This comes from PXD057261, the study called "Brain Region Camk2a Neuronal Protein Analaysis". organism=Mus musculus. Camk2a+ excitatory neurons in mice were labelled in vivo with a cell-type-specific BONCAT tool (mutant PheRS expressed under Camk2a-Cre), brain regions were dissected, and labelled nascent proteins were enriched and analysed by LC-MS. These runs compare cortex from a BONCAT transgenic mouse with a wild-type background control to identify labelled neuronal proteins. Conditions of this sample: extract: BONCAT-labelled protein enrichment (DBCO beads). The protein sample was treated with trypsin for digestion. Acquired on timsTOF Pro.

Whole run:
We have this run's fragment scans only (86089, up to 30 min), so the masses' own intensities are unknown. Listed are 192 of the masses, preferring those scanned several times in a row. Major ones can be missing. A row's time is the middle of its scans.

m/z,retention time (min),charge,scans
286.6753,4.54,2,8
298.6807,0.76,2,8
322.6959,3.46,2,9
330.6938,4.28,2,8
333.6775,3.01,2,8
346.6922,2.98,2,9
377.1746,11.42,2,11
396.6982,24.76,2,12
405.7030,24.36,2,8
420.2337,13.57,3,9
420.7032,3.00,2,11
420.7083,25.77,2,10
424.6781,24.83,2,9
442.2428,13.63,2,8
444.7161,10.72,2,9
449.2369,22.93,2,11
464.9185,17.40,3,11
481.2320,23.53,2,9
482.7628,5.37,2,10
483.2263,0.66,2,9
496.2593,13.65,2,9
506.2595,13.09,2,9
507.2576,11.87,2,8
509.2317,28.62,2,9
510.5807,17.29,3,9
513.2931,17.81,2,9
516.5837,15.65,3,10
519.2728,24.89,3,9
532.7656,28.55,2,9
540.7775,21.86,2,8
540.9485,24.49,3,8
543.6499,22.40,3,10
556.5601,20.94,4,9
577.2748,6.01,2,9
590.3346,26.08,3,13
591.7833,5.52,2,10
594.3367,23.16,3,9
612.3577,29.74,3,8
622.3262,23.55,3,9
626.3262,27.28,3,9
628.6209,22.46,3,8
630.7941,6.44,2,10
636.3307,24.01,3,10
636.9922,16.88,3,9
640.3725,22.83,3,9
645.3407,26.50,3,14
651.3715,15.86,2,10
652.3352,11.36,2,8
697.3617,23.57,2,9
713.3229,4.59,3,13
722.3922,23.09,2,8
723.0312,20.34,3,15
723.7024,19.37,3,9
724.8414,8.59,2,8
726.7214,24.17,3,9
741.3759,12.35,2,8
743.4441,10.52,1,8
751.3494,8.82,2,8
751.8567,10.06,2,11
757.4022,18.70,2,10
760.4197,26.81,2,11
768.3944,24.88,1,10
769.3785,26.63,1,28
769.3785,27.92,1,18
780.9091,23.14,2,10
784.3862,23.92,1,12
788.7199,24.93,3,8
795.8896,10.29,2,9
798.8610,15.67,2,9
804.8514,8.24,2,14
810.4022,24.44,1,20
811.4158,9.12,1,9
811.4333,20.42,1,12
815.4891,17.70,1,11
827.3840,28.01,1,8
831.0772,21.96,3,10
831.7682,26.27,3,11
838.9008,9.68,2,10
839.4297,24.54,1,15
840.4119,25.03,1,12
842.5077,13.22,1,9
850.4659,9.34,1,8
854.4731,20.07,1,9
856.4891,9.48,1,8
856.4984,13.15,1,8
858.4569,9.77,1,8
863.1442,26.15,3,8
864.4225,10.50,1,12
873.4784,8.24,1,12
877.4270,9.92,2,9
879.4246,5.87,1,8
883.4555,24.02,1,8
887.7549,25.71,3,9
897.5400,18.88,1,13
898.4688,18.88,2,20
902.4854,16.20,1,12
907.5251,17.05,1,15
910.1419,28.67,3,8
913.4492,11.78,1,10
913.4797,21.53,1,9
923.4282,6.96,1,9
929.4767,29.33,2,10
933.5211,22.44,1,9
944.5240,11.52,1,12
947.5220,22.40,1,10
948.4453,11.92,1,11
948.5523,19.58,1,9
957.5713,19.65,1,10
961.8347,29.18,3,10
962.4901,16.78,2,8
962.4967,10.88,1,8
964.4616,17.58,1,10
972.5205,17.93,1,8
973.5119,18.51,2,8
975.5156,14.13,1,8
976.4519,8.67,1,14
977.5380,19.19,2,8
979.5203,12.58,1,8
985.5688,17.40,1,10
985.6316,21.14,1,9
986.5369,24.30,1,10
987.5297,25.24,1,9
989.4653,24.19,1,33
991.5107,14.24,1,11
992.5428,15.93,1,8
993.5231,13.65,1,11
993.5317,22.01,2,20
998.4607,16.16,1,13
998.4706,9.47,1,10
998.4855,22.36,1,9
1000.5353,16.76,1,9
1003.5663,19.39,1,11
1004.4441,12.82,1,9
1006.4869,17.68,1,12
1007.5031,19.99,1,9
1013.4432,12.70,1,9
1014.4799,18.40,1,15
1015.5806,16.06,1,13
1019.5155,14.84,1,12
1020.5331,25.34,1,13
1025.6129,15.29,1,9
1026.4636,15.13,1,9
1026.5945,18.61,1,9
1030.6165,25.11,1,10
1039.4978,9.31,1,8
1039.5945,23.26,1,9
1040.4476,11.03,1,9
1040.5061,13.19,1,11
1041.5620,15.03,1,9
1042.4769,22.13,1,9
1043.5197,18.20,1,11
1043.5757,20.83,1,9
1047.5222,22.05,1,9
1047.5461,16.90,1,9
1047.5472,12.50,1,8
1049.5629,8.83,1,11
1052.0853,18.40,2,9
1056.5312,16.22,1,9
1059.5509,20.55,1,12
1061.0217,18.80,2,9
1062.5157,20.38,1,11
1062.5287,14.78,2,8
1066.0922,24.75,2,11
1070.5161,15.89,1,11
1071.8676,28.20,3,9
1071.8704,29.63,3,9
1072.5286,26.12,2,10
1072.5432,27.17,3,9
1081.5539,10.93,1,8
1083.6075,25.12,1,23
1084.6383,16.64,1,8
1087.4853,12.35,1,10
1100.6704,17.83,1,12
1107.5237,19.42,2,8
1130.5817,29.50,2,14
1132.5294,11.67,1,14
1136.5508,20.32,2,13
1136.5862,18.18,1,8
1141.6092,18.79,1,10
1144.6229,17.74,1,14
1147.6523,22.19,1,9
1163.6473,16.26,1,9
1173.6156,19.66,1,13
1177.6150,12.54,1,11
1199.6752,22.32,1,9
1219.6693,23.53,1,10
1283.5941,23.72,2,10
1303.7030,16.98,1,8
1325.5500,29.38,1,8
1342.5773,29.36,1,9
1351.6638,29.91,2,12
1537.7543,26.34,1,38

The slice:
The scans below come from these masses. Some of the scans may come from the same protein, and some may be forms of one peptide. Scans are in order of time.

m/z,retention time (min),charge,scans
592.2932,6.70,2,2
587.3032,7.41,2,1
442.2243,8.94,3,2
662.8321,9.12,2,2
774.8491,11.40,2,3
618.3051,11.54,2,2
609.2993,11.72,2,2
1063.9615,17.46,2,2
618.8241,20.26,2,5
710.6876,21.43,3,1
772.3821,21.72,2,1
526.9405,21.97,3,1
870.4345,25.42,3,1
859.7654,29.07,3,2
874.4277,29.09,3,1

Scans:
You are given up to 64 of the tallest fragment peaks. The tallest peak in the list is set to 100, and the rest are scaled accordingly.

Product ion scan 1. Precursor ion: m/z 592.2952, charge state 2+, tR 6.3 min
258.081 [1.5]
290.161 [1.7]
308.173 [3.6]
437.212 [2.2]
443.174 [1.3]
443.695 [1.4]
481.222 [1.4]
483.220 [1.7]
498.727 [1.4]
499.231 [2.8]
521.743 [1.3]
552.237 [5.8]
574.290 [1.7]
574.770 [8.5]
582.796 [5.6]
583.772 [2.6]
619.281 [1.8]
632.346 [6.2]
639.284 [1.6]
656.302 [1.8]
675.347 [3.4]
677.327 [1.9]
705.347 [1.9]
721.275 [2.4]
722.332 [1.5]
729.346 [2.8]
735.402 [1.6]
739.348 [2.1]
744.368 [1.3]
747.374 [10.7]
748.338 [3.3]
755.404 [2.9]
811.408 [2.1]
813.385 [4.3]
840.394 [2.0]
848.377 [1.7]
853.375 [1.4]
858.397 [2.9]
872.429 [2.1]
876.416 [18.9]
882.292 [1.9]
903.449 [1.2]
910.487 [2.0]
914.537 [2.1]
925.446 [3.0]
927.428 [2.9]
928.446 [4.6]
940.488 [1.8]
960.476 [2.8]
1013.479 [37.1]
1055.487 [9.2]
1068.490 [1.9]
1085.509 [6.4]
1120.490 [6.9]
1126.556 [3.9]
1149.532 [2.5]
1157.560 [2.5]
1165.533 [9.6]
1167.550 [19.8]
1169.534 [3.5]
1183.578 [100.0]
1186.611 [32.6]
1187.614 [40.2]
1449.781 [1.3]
Ion assignments: 632.346 (y5+), 747.374 (y6+ +D), 876.416 (y7+ +E), 1013.479 (y8+ +H), 1126.556 (y9+ +I), 308.173 (b3+ +GIH), 437.212 (b4+ +E), 552.237 (b5+ +D), 639.284 (b6+ +S), 858.397 (y7-H2O+), 498.727 (y8-NH3++), 290.161 (b3-H2O+), 583.772 (prec-NH3++), 1183.578 (prec+)
First choice: GIHEDSQNRK [99%]

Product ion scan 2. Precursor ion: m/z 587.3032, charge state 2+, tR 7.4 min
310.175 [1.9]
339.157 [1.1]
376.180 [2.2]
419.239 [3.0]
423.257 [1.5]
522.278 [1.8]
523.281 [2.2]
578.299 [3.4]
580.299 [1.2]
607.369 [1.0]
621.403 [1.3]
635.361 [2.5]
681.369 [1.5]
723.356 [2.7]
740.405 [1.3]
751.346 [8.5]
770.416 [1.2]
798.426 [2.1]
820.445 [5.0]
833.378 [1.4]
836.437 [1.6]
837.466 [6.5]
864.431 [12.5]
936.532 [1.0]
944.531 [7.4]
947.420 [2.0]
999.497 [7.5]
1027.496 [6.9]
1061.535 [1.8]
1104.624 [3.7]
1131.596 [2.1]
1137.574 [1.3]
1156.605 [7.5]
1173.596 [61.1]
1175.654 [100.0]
Ion assignments: 310.175 (y2+ +YK), 423.257 (y3+ +L), 944.531 (y7+), 751.346 (b7+), 376.180 (b7++), 864.431 (b8+ +L), 1027.496 (b9+ +Y), 723.356 (a7+), 836.437 (a8+), 999.497 (a9+), 578.299 (prec-H2O++), 1173.596 (prec+)
First choice: GGDHRVELYK [90%]

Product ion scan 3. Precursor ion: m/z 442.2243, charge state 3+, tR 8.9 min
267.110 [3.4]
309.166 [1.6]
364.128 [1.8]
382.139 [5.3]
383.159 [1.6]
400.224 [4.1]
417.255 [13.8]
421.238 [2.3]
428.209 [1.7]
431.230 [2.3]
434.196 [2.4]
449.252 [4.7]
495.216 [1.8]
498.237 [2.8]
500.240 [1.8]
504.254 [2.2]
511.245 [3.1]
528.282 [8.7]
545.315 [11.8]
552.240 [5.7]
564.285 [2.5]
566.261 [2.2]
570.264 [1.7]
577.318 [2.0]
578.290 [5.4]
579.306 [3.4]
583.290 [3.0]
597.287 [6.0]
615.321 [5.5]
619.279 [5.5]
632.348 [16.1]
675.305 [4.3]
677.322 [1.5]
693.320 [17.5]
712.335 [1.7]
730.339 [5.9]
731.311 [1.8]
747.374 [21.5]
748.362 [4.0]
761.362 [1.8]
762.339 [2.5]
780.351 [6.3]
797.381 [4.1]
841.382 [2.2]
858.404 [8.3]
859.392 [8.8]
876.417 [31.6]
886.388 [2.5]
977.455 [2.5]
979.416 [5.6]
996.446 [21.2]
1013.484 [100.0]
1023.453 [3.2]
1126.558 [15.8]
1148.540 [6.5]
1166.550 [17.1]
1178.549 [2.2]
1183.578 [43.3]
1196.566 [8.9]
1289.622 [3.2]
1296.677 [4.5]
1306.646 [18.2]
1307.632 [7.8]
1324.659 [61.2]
Against scan 1, the neutral mass is about 141.08 Da heavier. The peaks in common include that scan's y5+, y6+, y7+, y8+ and y9+. Shifted by that mass: that scan's b3+ to 449.252 (b4+ here), b4+ to 578.290 (b5+ here), b5+ to 693.320 (b6+ here), b6+ to 780.351 (b7+ here).
Ion assignments: 417.255 (y3+ +NRK), 545.315 (y4+ +Q), 632.348 (y5+ +S), 747.374 (y6+ +D), 876.417 (y7+ +E), 1013.484 (y8+ +H), 1126.558 (y9+ +I), 1183.578 (y10+ +G), 449.252 (b4+), 578.290 (b5+ +E), 693.320 (b6+ +D), 780.351 (b7+ +S), 1178.549 (b10+ +QNR), 528.282 (y4-NH3+), 615.321 (y5-NH3+), 730.339 (y6-NH3+), 858.404 (y7-H2O+), 859.392 (y7-NH3+), 996.446 (y8-NH3+), 498.237 (y8-H2O++), 1166.550 (y10-NH3+), 583.290 (y10-H2O++), 675.305 (b6-H2O+), 762.339 (b7-H2O+), 1324.659 (prec+), 267.110 (int. HE), 495.216 (int. IHED)
First choice: [Formyl]-LGIHEDSQNRK [90%]

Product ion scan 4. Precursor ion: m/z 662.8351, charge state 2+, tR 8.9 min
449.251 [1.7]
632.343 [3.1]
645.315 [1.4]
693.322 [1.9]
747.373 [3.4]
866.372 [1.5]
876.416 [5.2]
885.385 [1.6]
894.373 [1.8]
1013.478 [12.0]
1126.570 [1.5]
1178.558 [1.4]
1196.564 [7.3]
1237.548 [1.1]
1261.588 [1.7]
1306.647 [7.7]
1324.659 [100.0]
Same neutral mass as scan 3, at another charge and at about the same time. Recurring here: scan 3's b4+, b6+, b10+, y5+, y6+, y7+, y8+ and y9+.
Ion assignments: 632.343 (y5+), 747.373 (y6+ +D), 876.416 (y7+ +E), 1013.478 (y8+ +H), 1126.570 (y9+ +I), 449.251 (b4+), 693.322 (b6+ +ED), 1178.558 (b10+), 1324.659 (prec+)
First choice: [Formyl]-LGIHEDSQNRK [85%]

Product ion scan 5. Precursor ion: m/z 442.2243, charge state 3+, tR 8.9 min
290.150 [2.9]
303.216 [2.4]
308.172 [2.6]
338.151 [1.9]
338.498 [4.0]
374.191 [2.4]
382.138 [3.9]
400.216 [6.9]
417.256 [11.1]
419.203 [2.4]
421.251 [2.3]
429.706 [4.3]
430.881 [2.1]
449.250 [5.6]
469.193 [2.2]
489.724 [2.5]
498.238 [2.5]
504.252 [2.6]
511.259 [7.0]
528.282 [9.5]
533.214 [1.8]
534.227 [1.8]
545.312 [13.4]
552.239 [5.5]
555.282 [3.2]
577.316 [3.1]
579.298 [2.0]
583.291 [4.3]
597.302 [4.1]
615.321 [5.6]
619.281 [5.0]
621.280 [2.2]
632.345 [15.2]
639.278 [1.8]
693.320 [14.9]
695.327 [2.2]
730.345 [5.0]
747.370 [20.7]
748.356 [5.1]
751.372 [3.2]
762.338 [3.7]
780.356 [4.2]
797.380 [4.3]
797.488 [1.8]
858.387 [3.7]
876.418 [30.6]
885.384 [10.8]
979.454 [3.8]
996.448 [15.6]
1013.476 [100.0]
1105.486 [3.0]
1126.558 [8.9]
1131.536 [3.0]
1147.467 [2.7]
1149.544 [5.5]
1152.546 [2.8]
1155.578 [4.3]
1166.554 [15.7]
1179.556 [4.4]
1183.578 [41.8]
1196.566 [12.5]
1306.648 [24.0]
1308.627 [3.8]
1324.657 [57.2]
The same precursor as scan 3 and at about the same time. The peaks in common include that scan's y3+, y4+, y5+, y6+, y7+, y8+, y9+ and y10+.
Ion assignments: 303.216 (y2+ +RK), 417.256 (y3+ +N), 545.312 (y4+ +Q), 632.345 (y5+ +S), 747.370 (y6+ +D), 374.191 (y6++), 876.418 (y7+ +E), 1013.476 (y8+ +H), 338.498 (y8+++), 1126.558 (y9+ +I), 1183.578 (y10+ +G), 449.250 (b4+), 693.320 (b6+ +ED), 780.356 (b7+ +S), 528.282 (y4-NH3+), 615.321 (y5-NH3+), 730.345 (y6-NH3+), 429.706 (y7-H2O++), 996.448 (y8-NH3+), 498.238 (y8-H2O++), 1166.554 (y10-NH3+), 583.291 (y10-H2O++), 762.338 (b7-H2O+), 1324.657 (prec+), 308.172 (int. GIH), 382.138 (int. HED)
First choice: [Formyl]-LGIHEDSQNRK [90%]

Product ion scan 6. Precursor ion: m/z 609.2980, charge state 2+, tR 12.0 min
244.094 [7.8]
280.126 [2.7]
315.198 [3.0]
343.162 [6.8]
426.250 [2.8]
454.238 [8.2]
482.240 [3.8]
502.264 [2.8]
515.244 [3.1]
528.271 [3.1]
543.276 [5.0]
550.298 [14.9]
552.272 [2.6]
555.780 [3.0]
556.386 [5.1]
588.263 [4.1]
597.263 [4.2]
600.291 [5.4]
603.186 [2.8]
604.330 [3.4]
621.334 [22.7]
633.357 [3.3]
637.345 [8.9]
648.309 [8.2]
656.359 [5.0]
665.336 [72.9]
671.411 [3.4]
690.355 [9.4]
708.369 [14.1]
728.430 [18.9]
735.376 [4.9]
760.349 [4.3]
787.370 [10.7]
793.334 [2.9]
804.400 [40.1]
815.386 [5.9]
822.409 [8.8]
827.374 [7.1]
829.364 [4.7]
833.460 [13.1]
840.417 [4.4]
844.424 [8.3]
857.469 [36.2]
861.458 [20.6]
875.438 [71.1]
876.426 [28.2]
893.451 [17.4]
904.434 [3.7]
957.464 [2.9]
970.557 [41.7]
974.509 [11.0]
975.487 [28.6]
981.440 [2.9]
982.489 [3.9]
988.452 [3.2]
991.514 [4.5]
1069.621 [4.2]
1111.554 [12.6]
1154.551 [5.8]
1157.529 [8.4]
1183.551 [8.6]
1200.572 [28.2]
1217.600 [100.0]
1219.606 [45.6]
Ion assignments: no assignments
First choice: unknown

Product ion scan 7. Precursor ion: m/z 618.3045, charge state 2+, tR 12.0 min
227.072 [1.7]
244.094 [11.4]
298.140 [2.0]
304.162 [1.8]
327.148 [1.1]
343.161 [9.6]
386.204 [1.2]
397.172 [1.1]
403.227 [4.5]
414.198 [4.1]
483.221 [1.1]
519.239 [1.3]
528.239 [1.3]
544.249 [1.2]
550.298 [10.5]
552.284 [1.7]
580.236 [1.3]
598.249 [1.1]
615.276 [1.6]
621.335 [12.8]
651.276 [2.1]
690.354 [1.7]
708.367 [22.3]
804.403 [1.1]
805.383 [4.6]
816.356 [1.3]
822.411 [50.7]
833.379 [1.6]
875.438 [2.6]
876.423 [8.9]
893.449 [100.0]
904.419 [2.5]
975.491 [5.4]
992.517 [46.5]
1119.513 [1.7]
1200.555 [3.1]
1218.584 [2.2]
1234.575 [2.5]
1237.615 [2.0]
Ion assignments: 304.162 (y2+ +ER), 403.227 (y3+ +V), 550.298 (y4+ +F), 621.335 (y5+ +A), 708.367 (y6+ +S), 822.411 (y7+ +N), 893.449 (y8+ +A), 992.517 (y9+ +V), 244.094 (b2+ +DQ), 343.161 (b3+ +V), 414.198 (b4+ +A), 528.239 (b5+ +N), 615.276 (b6+ +S), 833.379 (b8+ +AF), 386.204 (y3-NH3+), 690.354 (y6-H2O+), 804.403 (y7-H2O+), 805.383 (y7-NH3+), 875.438 (y8-H2O+), 876.423 (y8-NH3+), 975.491 (y9-NH3+), 397.172 (b4-NH3+), 598.249 (b6-NH3+), 816.356 (b8-NH3+)
First choice: DQVANSAFVER [99%]

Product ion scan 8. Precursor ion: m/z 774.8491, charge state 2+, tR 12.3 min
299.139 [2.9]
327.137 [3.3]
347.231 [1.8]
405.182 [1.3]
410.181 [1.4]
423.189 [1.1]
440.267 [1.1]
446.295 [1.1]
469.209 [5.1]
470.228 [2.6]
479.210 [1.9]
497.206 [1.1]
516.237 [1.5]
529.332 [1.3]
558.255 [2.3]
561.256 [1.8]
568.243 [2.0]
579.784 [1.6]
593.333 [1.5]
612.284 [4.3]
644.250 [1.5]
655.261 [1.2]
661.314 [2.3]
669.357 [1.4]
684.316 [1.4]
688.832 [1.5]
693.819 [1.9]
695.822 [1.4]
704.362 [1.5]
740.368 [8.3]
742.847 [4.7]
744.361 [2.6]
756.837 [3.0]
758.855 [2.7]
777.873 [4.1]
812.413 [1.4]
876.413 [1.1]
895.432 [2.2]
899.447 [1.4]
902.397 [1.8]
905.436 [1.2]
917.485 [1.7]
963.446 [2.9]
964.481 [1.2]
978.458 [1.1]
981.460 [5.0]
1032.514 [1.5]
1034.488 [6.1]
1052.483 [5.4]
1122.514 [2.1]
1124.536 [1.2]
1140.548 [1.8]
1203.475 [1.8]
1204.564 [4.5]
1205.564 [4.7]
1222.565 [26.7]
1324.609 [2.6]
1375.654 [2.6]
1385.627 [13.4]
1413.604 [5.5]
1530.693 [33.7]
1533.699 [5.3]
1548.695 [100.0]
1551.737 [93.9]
Ion assignments: 347.231 (y3+ +SLK), 446.295 (y4+ +V), 593.333 (y5+ +M[Oxidation]), 981.460 (y9+), 1052.483 (y10+ +A), 1222.565 (y12+ +T[Dehydrated]S), 1385.627 (y13+ +Y), 327.137 (b2+ +YY), 497.206 (b4+ +T[Dehydrated]S), 568.243 (b5+ +A), 655.261 (b6+ +S), 529.332 (y5-CH4SO+), 704.362 (y6-H2O+), 876.413 (y8-H2O+), 963.446 (y9-H2O+), 1034.488 (y10-H2O+), 1122.514 (y11-NH3+), 561.256 (y11-H2O++), 1204.564 (y12-H2O+), 684.316 (y13-H2O++), 299.139 (a2+), 469.209 (a4+), 742.847 (prec-CH4SO++), 1548.695 (prec+), 1205.564 (y12-H2O+ isotope)
First choice: YYT[Dehydrated]SASGDEM[Oxidation]VSLK [40%]; alternatively YYTS[Dehydrated]ASGDEM[Oxidation]VSLK [40%]
Positional isomers that this scan does not fully resolve.

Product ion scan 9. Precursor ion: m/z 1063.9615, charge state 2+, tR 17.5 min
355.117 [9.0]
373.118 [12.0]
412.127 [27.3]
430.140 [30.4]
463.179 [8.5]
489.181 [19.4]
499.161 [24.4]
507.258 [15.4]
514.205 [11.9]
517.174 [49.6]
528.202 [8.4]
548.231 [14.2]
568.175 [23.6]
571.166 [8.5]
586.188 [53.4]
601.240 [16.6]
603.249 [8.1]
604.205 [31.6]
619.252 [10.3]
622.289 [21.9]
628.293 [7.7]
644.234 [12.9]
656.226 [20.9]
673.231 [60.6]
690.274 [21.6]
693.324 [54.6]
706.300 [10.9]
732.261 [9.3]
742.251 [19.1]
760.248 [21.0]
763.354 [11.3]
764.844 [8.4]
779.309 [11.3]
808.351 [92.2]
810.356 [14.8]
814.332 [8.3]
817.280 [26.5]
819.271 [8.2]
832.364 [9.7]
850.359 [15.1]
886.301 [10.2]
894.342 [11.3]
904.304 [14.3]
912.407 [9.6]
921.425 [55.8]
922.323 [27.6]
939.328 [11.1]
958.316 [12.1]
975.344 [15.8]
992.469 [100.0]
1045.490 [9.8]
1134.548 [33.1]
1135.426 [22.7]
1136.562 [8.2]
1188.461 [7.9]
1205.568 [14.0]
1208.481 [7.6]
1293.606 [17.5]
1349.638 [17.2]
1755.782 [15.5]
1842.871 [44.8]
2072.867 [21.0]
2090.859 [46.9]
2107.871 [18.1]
Ion assignments: 507.258 (y4+), 622.289 (y5+ +D), 693.324 (y6+ +A), 808.351 (y7+ +D), 921.425 (y8+ +L), 992.469 (y9+ +A), 1134.548 (y11+ +AA), 1205.568 (y12+ +A), 1349.638 (y14+ +GS), 373.118 (b4+), 430.140 (b5+ +G), 517.174 (b6+ +S), 604.205 (b7+ +S), 922.323 (b11+), 1135.426 (b14+ +AAA), 1045.490 (y10-H2O+), 912.407 (y20-H2O++), 412.127 (b5-H2O+), 499.161 (b6-H2O+), 586.188 (b7-H2O+), 673.231 (b8-H2O+), 760.248 (b9-H2O+), 817.280 (b10-H2O+), 904.304 (b11-H2O+), 975.344 (b12-H2O+), 1188.461 (b15-H2O+)
First choice: C[Pyro-carbamidomethyl]AASGSSSSGSAAAALDADC[Carbamidomethyl]SLK [70%]

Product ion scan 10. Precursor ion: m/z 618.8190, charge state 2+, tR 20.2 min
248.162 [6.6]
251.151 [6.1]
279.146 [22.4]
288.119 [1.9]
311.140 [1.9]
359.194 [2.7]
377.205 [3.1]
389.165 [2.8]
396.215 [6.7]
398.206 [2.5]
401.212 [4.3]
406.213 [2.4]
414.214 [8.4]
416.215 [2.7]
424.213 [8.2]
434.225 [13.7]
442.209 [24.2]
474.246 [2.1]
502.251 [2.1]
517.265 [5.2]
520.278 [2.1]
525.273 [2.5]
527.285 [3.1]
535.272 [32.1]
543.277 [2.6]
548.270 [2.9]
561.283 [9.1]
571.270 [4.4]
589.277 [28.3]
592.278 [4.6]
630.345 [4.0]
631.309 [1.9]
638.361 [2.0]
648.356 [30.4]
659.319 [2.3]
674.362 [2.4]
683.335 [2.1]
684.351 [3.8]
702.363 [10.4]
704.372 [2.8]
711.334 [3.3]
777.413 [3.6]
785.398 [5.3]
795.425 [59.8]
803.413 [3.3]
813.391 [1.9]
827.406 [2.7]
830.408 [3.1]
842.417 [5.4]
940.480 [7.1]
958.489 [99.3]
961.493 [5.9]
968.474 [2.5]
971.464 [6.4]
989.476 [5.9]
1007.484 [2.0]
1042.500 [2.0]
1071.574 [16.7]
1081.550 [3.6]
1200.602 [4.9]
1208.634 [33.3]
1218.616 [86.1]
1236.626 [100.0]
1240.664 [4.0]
Ion assignments: 248.162 (y2+ +TK), 377.205 (y3+ +E), 434.225 (y4+ +G), 535.272 (y5+ +T), 648.356 (y6+ +I), 795.425 (y7+ +F), 958.489 (y8+ +Y), 1071.574 (y9+ +I), 279.146 (b2+ +[Formyl]-HI), 442.209 (b3+ +Y), 589.277 (b4+ +F), 702.363 (b5+ +I), 803.413 (b6+ +T), 989.476 (b8+ +GE), 359.194 (y3-H2O+), 416.215 (y4-H2O+), 517.265 (y5-H2O+), 630.345 (y6-H2O+), 777.413 (y7-H2O+), 940.480 (y8-H2O+), 527.285 (y9-H2O++), 571.270 (b4-H2O+), 684.351 (b5-H2O+), 785.398 (b6-H2O+), 842.417 (b7-H2O+), 971.464 (b8-H2O+), 251.151 (a2+), 414.214 (a3+), 561.283 (a4+), 1236.626 (prec+), 288.119 (int. TGE), 311.140 (int. YF), 389.165 (int. TGET), 525.273 (int. YFIT)
First choice: [Formyl]-HIYFITGETK [90%]

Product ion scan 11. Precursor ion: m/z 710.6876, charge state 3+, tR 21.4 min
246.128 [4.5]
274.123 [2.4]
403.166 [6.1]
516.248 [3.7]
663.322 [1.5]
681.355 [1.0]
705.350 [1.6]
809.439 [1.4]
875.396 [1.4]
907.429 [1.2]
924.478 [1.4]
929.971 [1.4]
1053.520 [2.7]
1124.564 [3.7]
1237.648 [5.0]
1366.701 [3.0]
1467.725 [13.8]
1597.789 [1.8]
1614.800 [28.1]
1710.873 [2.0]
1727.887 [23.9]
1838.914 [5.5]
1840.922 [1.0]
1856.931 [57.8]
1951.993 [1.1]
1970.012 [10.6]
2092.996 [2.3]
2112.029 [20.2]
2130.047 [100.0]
Ion assignments: 681.355 (y5+), 809.439 (y6+ +K), 924.478 (y7+ +D), 1053.520 (y8+ +E), 1124.564 (y9+ +A), 1237.648 (y10+ +L), 1366.701 (y11+ +E), 1467.725 (y12+ +T), 1614.800 (y13+ +F), 1727.887 (y14+ +L), 1856.931 (y15+ +E), 1970.012 (y16+ +L), 274.123 (b2+ +C[Carbamidomethyl]L), 403.166 (b3+ +E), 516.248 (b4+ +L), 663.322 (b5+ +F), 1597.789 (y13-NH3+), 1710.873 (y14-NH3+), 1838.914 (y15-H2O+), 1951.993 (y16-H2O+), 875.396 (b7-H2O+), 246.128 (a2+), 2130.047 (prec+)
First choice: C[Carbamidomethyl]LELFTELAEDKENYKK [99%]

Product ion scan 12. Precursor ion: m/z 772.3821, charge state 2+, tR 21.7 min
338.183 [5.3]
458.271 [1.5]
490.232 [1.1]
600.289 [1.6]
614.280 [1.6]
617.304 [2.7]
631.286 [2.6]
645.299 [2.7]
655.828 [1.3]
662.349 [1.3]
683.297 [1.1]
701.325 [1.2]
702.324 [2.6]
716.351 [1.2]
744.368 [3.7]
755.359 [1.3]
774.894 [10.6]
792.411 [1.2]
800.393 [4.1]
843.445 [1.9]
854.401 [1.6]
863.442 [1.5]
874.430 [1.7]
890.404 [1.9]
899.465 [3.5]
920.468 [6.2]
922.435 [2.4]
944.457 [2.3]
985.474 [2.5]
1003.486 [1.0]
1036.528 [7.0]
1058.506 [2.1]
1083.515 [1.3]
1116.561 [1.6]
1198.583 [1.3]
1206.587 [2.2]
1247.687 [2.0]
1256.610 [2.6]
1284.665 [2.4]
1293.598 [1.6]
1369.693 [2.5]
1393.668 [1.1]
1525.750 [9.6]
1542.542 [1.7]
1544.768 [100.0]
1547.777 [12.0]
Ion assignments: 338.183 (y2+ +YR), 600.289 (y4+ +FD), 701.325 (y5+ +T), 800.393 (y6+ +V), 899.465 (y7+ +V), 1036.528 (y8+ +H), 1256.610 (y10+ +GY), 1369.693 (y11+ +L), 645.299 (b6+), 744.368 (b7+ +V), 843.445 (b8+ +V), 1206.587 (b11+ +TFD), 490.232 (b5-H2O+), 617.304 (a6+)
First choice: SSLGYHVVTFDYR [99%]

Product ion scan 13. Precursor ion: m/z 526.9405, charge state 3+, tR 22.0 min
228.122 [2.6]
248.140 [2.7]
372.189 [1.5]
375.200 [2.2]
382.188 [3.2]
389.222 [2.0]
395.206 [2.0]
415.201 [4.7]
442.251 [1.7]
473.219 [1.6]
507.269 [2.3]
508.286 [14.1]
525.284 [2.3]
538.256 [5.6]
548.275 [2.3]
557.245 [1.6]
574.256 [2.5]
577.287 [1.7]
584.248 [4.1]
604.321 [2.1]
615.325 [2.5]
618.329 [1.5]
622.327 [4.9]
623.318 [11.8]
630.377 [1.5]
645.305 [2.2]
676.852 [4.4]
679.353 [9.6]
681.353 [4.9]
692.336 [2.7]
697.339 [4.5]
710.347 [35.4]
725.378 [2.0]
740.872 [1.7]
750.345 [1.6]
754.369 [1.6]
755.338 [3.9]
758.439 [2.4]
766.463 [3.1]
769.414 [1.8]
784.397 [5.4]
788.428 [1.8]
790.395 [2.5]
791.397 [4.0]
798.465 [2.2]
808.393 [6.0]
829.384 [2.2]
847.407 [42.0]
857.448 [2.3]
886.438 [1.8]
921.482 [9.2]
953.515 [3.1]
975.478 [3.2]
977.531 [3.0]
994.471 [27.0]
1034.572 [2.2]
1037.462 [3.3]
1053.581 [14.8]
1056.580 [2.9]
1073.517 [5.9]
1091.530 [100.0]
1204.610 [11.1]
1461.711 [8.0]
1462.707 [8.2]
Ion assignments: 395.206 (y3+ +GYR), 508.286 (y4+ +L), 623.318 (y5+ +D), 710.347 (y6+ +S), 847.407 (y7+ +H), 994.471 (y8+ +F), 1091.530 (y9+ +P), 1204.610 (y10+ +I), 375.200 (b3+ +VQF), 692.336 (y6-H2O+), 829.384 (y7-H2O+), 415.201 (y7-H2O++), 1073.517 (y9-H2O+), 1461.711 (y12-H2O+), 1462.707 (y12-NH3+), 382.188 (int. PFH), 584.248 (int. PFHSD)
First choice: VQFIPFHSDLGYR [99%]
Likely co-fragmented peptide: NSDRTPLVSVLLEGPPHSGK/4 at m/z 526.54, with 574.256 (b5+), 622.327 (y6+), 679.353 (y7+), 784.397 (b7+), 808.393 (y8+), 921.482 (y9+)

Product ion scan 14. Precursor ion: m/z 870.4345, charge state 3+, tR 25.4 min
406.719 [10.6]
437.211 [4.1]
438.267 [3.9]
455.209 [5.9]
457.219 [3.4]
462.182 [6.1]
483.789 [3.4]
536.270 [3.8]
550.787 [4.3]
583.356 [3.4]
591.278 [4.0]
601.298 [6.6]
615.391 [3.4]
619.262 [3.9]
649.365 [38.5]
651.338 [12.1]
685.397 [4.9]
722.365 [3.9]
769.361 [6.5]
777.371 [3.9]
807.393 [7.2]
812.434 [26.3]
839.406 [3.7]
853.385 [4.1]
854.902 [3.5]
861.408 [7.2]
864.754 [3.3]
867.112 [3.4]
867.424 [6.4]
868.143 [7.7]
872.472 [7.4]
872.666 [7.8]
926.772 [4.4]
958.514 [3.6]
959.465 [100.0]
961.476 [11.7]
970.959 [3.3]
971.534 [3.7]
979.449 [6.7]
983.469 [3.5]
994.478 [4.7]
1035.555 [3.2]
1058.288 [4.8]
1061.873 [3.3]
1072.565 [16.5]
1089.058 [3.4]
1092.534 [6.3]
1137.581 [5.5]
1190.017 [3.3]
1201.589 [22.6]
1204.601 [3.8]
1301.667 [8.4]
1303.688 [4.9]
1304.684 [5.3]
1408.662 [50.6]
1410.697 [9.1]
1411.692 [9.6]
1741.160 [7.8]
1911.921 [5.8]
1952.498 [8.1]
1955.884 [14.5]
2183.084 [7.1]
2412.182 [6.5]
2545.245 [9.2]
Ion assignments: no assignments
First choice: none found

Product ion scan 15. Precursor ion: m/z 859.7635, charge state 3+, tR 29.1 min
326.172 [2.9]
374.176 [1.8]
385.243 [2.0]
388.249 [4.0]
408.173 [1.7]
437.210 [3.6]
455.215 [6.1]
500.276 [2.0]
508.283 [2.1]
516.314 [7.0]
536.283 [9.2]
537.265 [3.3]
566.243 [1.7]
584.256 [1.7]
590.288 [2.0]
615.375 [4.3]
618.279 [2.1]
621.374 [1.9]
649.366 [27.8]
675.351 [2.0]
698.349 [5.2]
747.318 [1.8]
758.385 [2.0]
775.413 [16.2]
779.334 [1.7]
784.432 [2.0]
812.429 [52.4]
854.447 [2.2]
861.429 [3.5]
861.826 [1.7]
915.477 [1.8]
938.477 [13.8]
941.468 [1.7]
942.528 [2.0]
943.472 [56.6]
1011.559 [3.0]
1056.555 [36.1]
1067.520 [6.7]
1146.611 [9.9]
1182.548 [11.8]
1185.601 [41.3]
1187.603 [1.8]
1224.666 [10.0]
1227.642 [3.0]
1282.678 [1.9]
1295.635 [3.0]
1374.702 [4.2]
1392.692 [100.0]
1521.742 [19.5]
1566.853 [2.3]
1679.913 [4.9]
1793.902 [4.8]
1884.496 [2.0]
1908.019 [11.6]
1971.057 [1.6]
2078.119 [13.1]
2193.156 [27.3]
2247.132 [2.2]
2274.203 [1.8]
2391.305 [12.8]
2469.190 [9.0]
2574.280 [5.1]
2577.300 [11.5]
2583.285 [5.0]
Ion assignments: 516.314 (y4+), 615.375 (y5+ +V), 775.413 (y6+ +C[Carbamidomethyl]), 938.477 (y7+ +Y), 1067.520 (y8+ +E), 1182.548 (y9+ +D), 1295.635 (y10+ +I), 1392.692 (y11+ +P), 1521.742 (y12+ +E), 437.210 (b4+), 536.283 (b5+ +V), 649.366 (b6+ +I), 812.429 (b7+ +Y), 943.472 (b8+ +M), 1056.555 (b9+ +I), 1185.601 (b10+ +E), 758.385 (y6-NH3+), 621.374 (a6+), 784.432 (a7+), 915.477 (a8+), 326.172 (int. PID), 374.176 (int. MIE), 455.215 (int. EPID), 618.279 (int. PIDEY)
First choice: HGLEVIYMIEPIDEYC[Carbamidomethyl]VQQLK [99%]

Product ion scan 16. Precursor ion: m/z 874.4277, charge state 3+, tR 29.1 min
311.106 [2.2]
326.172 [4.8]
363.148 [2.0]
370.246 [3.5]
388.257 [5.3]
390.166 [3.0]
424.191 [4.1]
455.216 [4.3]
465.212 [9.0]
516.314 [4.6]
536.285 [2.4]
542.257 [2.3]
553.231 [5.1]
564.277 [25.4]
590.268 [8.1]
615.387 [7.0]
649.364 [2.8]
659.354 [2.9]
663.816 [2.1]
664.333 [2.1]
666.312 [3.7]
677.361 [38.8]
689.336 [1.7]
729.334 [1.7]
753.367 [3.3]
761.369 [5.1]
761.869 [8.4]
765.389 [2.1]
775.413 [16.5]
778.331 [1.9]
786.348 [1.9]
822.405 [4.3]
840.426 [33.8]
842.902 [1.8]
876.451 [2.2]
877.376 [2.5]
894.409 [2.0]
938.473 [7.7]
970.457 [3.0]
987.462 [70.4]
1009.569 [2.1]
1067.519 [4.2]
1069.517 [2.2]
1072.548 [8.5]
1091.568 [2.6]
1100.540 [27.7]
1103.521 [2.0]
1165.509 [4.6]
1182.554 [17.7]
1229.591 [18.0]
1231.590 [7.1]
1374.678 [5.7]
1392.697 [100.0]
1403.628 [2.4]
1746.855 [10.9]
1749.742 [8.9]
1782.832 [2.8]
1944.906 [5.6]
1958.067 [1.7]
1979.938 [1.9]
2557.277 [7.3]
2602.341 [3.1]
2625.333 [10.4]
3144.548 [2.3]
Relative to scan 15, this peptide measures about 43.99 Da heavier. Shared peaks include scan 15's y4+, y5+, y6+, y7+, y8+, y9+ and y11+. Moved by the same mass: scan 15's b8+ to 987.462, b9+ to 1100.540, b10+ to 1229.591.
Ion assignments: 388.257 (y3+ +QLK), 516.314 (y4+ +Q), 615.387 (y5+ +V), 775.413 (y6+ +C[Carbamidomethyl]), 938.473 (y7+ +Y), 1067.519 (y8+ +E), 1182.554 (y9+ +D), 1392.697 (y11+ +PI), 761.369 (y12++ +E), 1944.906 (y15+ +YM[Oxidation]I), 465.212 (b4+), 564.277 (b5+ +V), 677.361 (b6+ +I), 840.426 (b7+ +Y), 987.462 (b8+ +M[Oxidation]), 1100.540 (b9+ +I), 1229.591 (b10+ +E), 663.816 (b11++ +P), 370.246 (y3-H2O+), 1165.509 (y9-NH3+), 1374.678 (y11-H2O+), 659.354 (b6-H2O+), 822.405 (b7-H2O+), 536.285 (a5+), 649.364 (a6+), 1072.548 (a9+), 311.106 (int. YM[Oxidation]), 326.172 (int. PID), 424.191 (int. IYM[Oxidation]), 455.216 (int. EPID), 553.231 (int. YM[Oxidation]IE), 761.869 (y12++ isotope)
First choice: [Formyl]-HGLEVIYM[Oxidation]IEPIDEYC[Carbamidomethyl]VQQLK [80%]

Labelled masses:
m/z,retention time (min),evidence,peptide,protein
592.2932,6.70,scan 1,GIHEDSQNRK,Hsp90aa1
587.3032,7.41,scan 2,GGDHRVELYK,Abhd12
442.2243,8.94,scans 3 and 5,[Formyl]-LGIHEDSQNRK,Hsp90aa1
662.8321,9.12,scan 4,[Formyl]-LGIHEDSQNRK,Hsp90aa1
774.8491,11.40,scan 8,YYT[Dehydrated]SASGDEM[Oxidation]VSLK (only a guess),"Hsp90aa1, if the peptide is right"
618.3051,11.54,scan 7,DQVANSAFVER,Hsp90aa1
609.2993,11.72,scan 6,unassigned,-
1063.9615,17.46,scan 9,C[Pyro-carbamidomethyl]AASGSSSSGSAAAALDADC[Carbamidomethyl]SLK (uncertain),"Abhd12, if the peptide is right"
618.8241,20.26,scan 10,[Formyl]-HIYFITGETK,Hsp90aa1
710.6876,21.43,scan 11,C[Carbamidomethyl]LELFTELAEDKENYKK,Hsp90aa1
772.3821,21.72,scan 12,SSLGYHVVTFDYR,Abhd12
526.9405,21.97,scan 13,VQFIPFHSDLGYR,Abhd12
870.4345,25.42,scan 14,unassigned,-
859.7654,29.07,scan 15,HGLEVIYMIEPIDEYC[Carbamidomethyl]VQQLK,Hsp90aa1
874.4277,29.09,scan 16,[Formyl]-HGLEVIYM[Oxidation]IEPIDEYC[Carbamidomethyl]VQQLK (uncertain),"Hsp90aa1, if the peptide is right"

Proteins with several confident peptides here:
- Scans 1, 3, 4, 5, 7, 10, 11 and 15: 6 peptides of Heat shock protein HSP 90-alpha (Hsp90aa1, P07901). These scans cover residues 421-437, 448-458, 491-511 and 515-535 of its 733 residues. Scans 8 and 16 may belong here too.
- Scans 2, 12 and 13: 3 peptides of Lysophosphatidylserine lipase ABHD12 (Abhd12, Q99LR1). These scans cover residues 182-191, 194-206 and 359-371 of its 398 residues. Scan 9 may belong here too.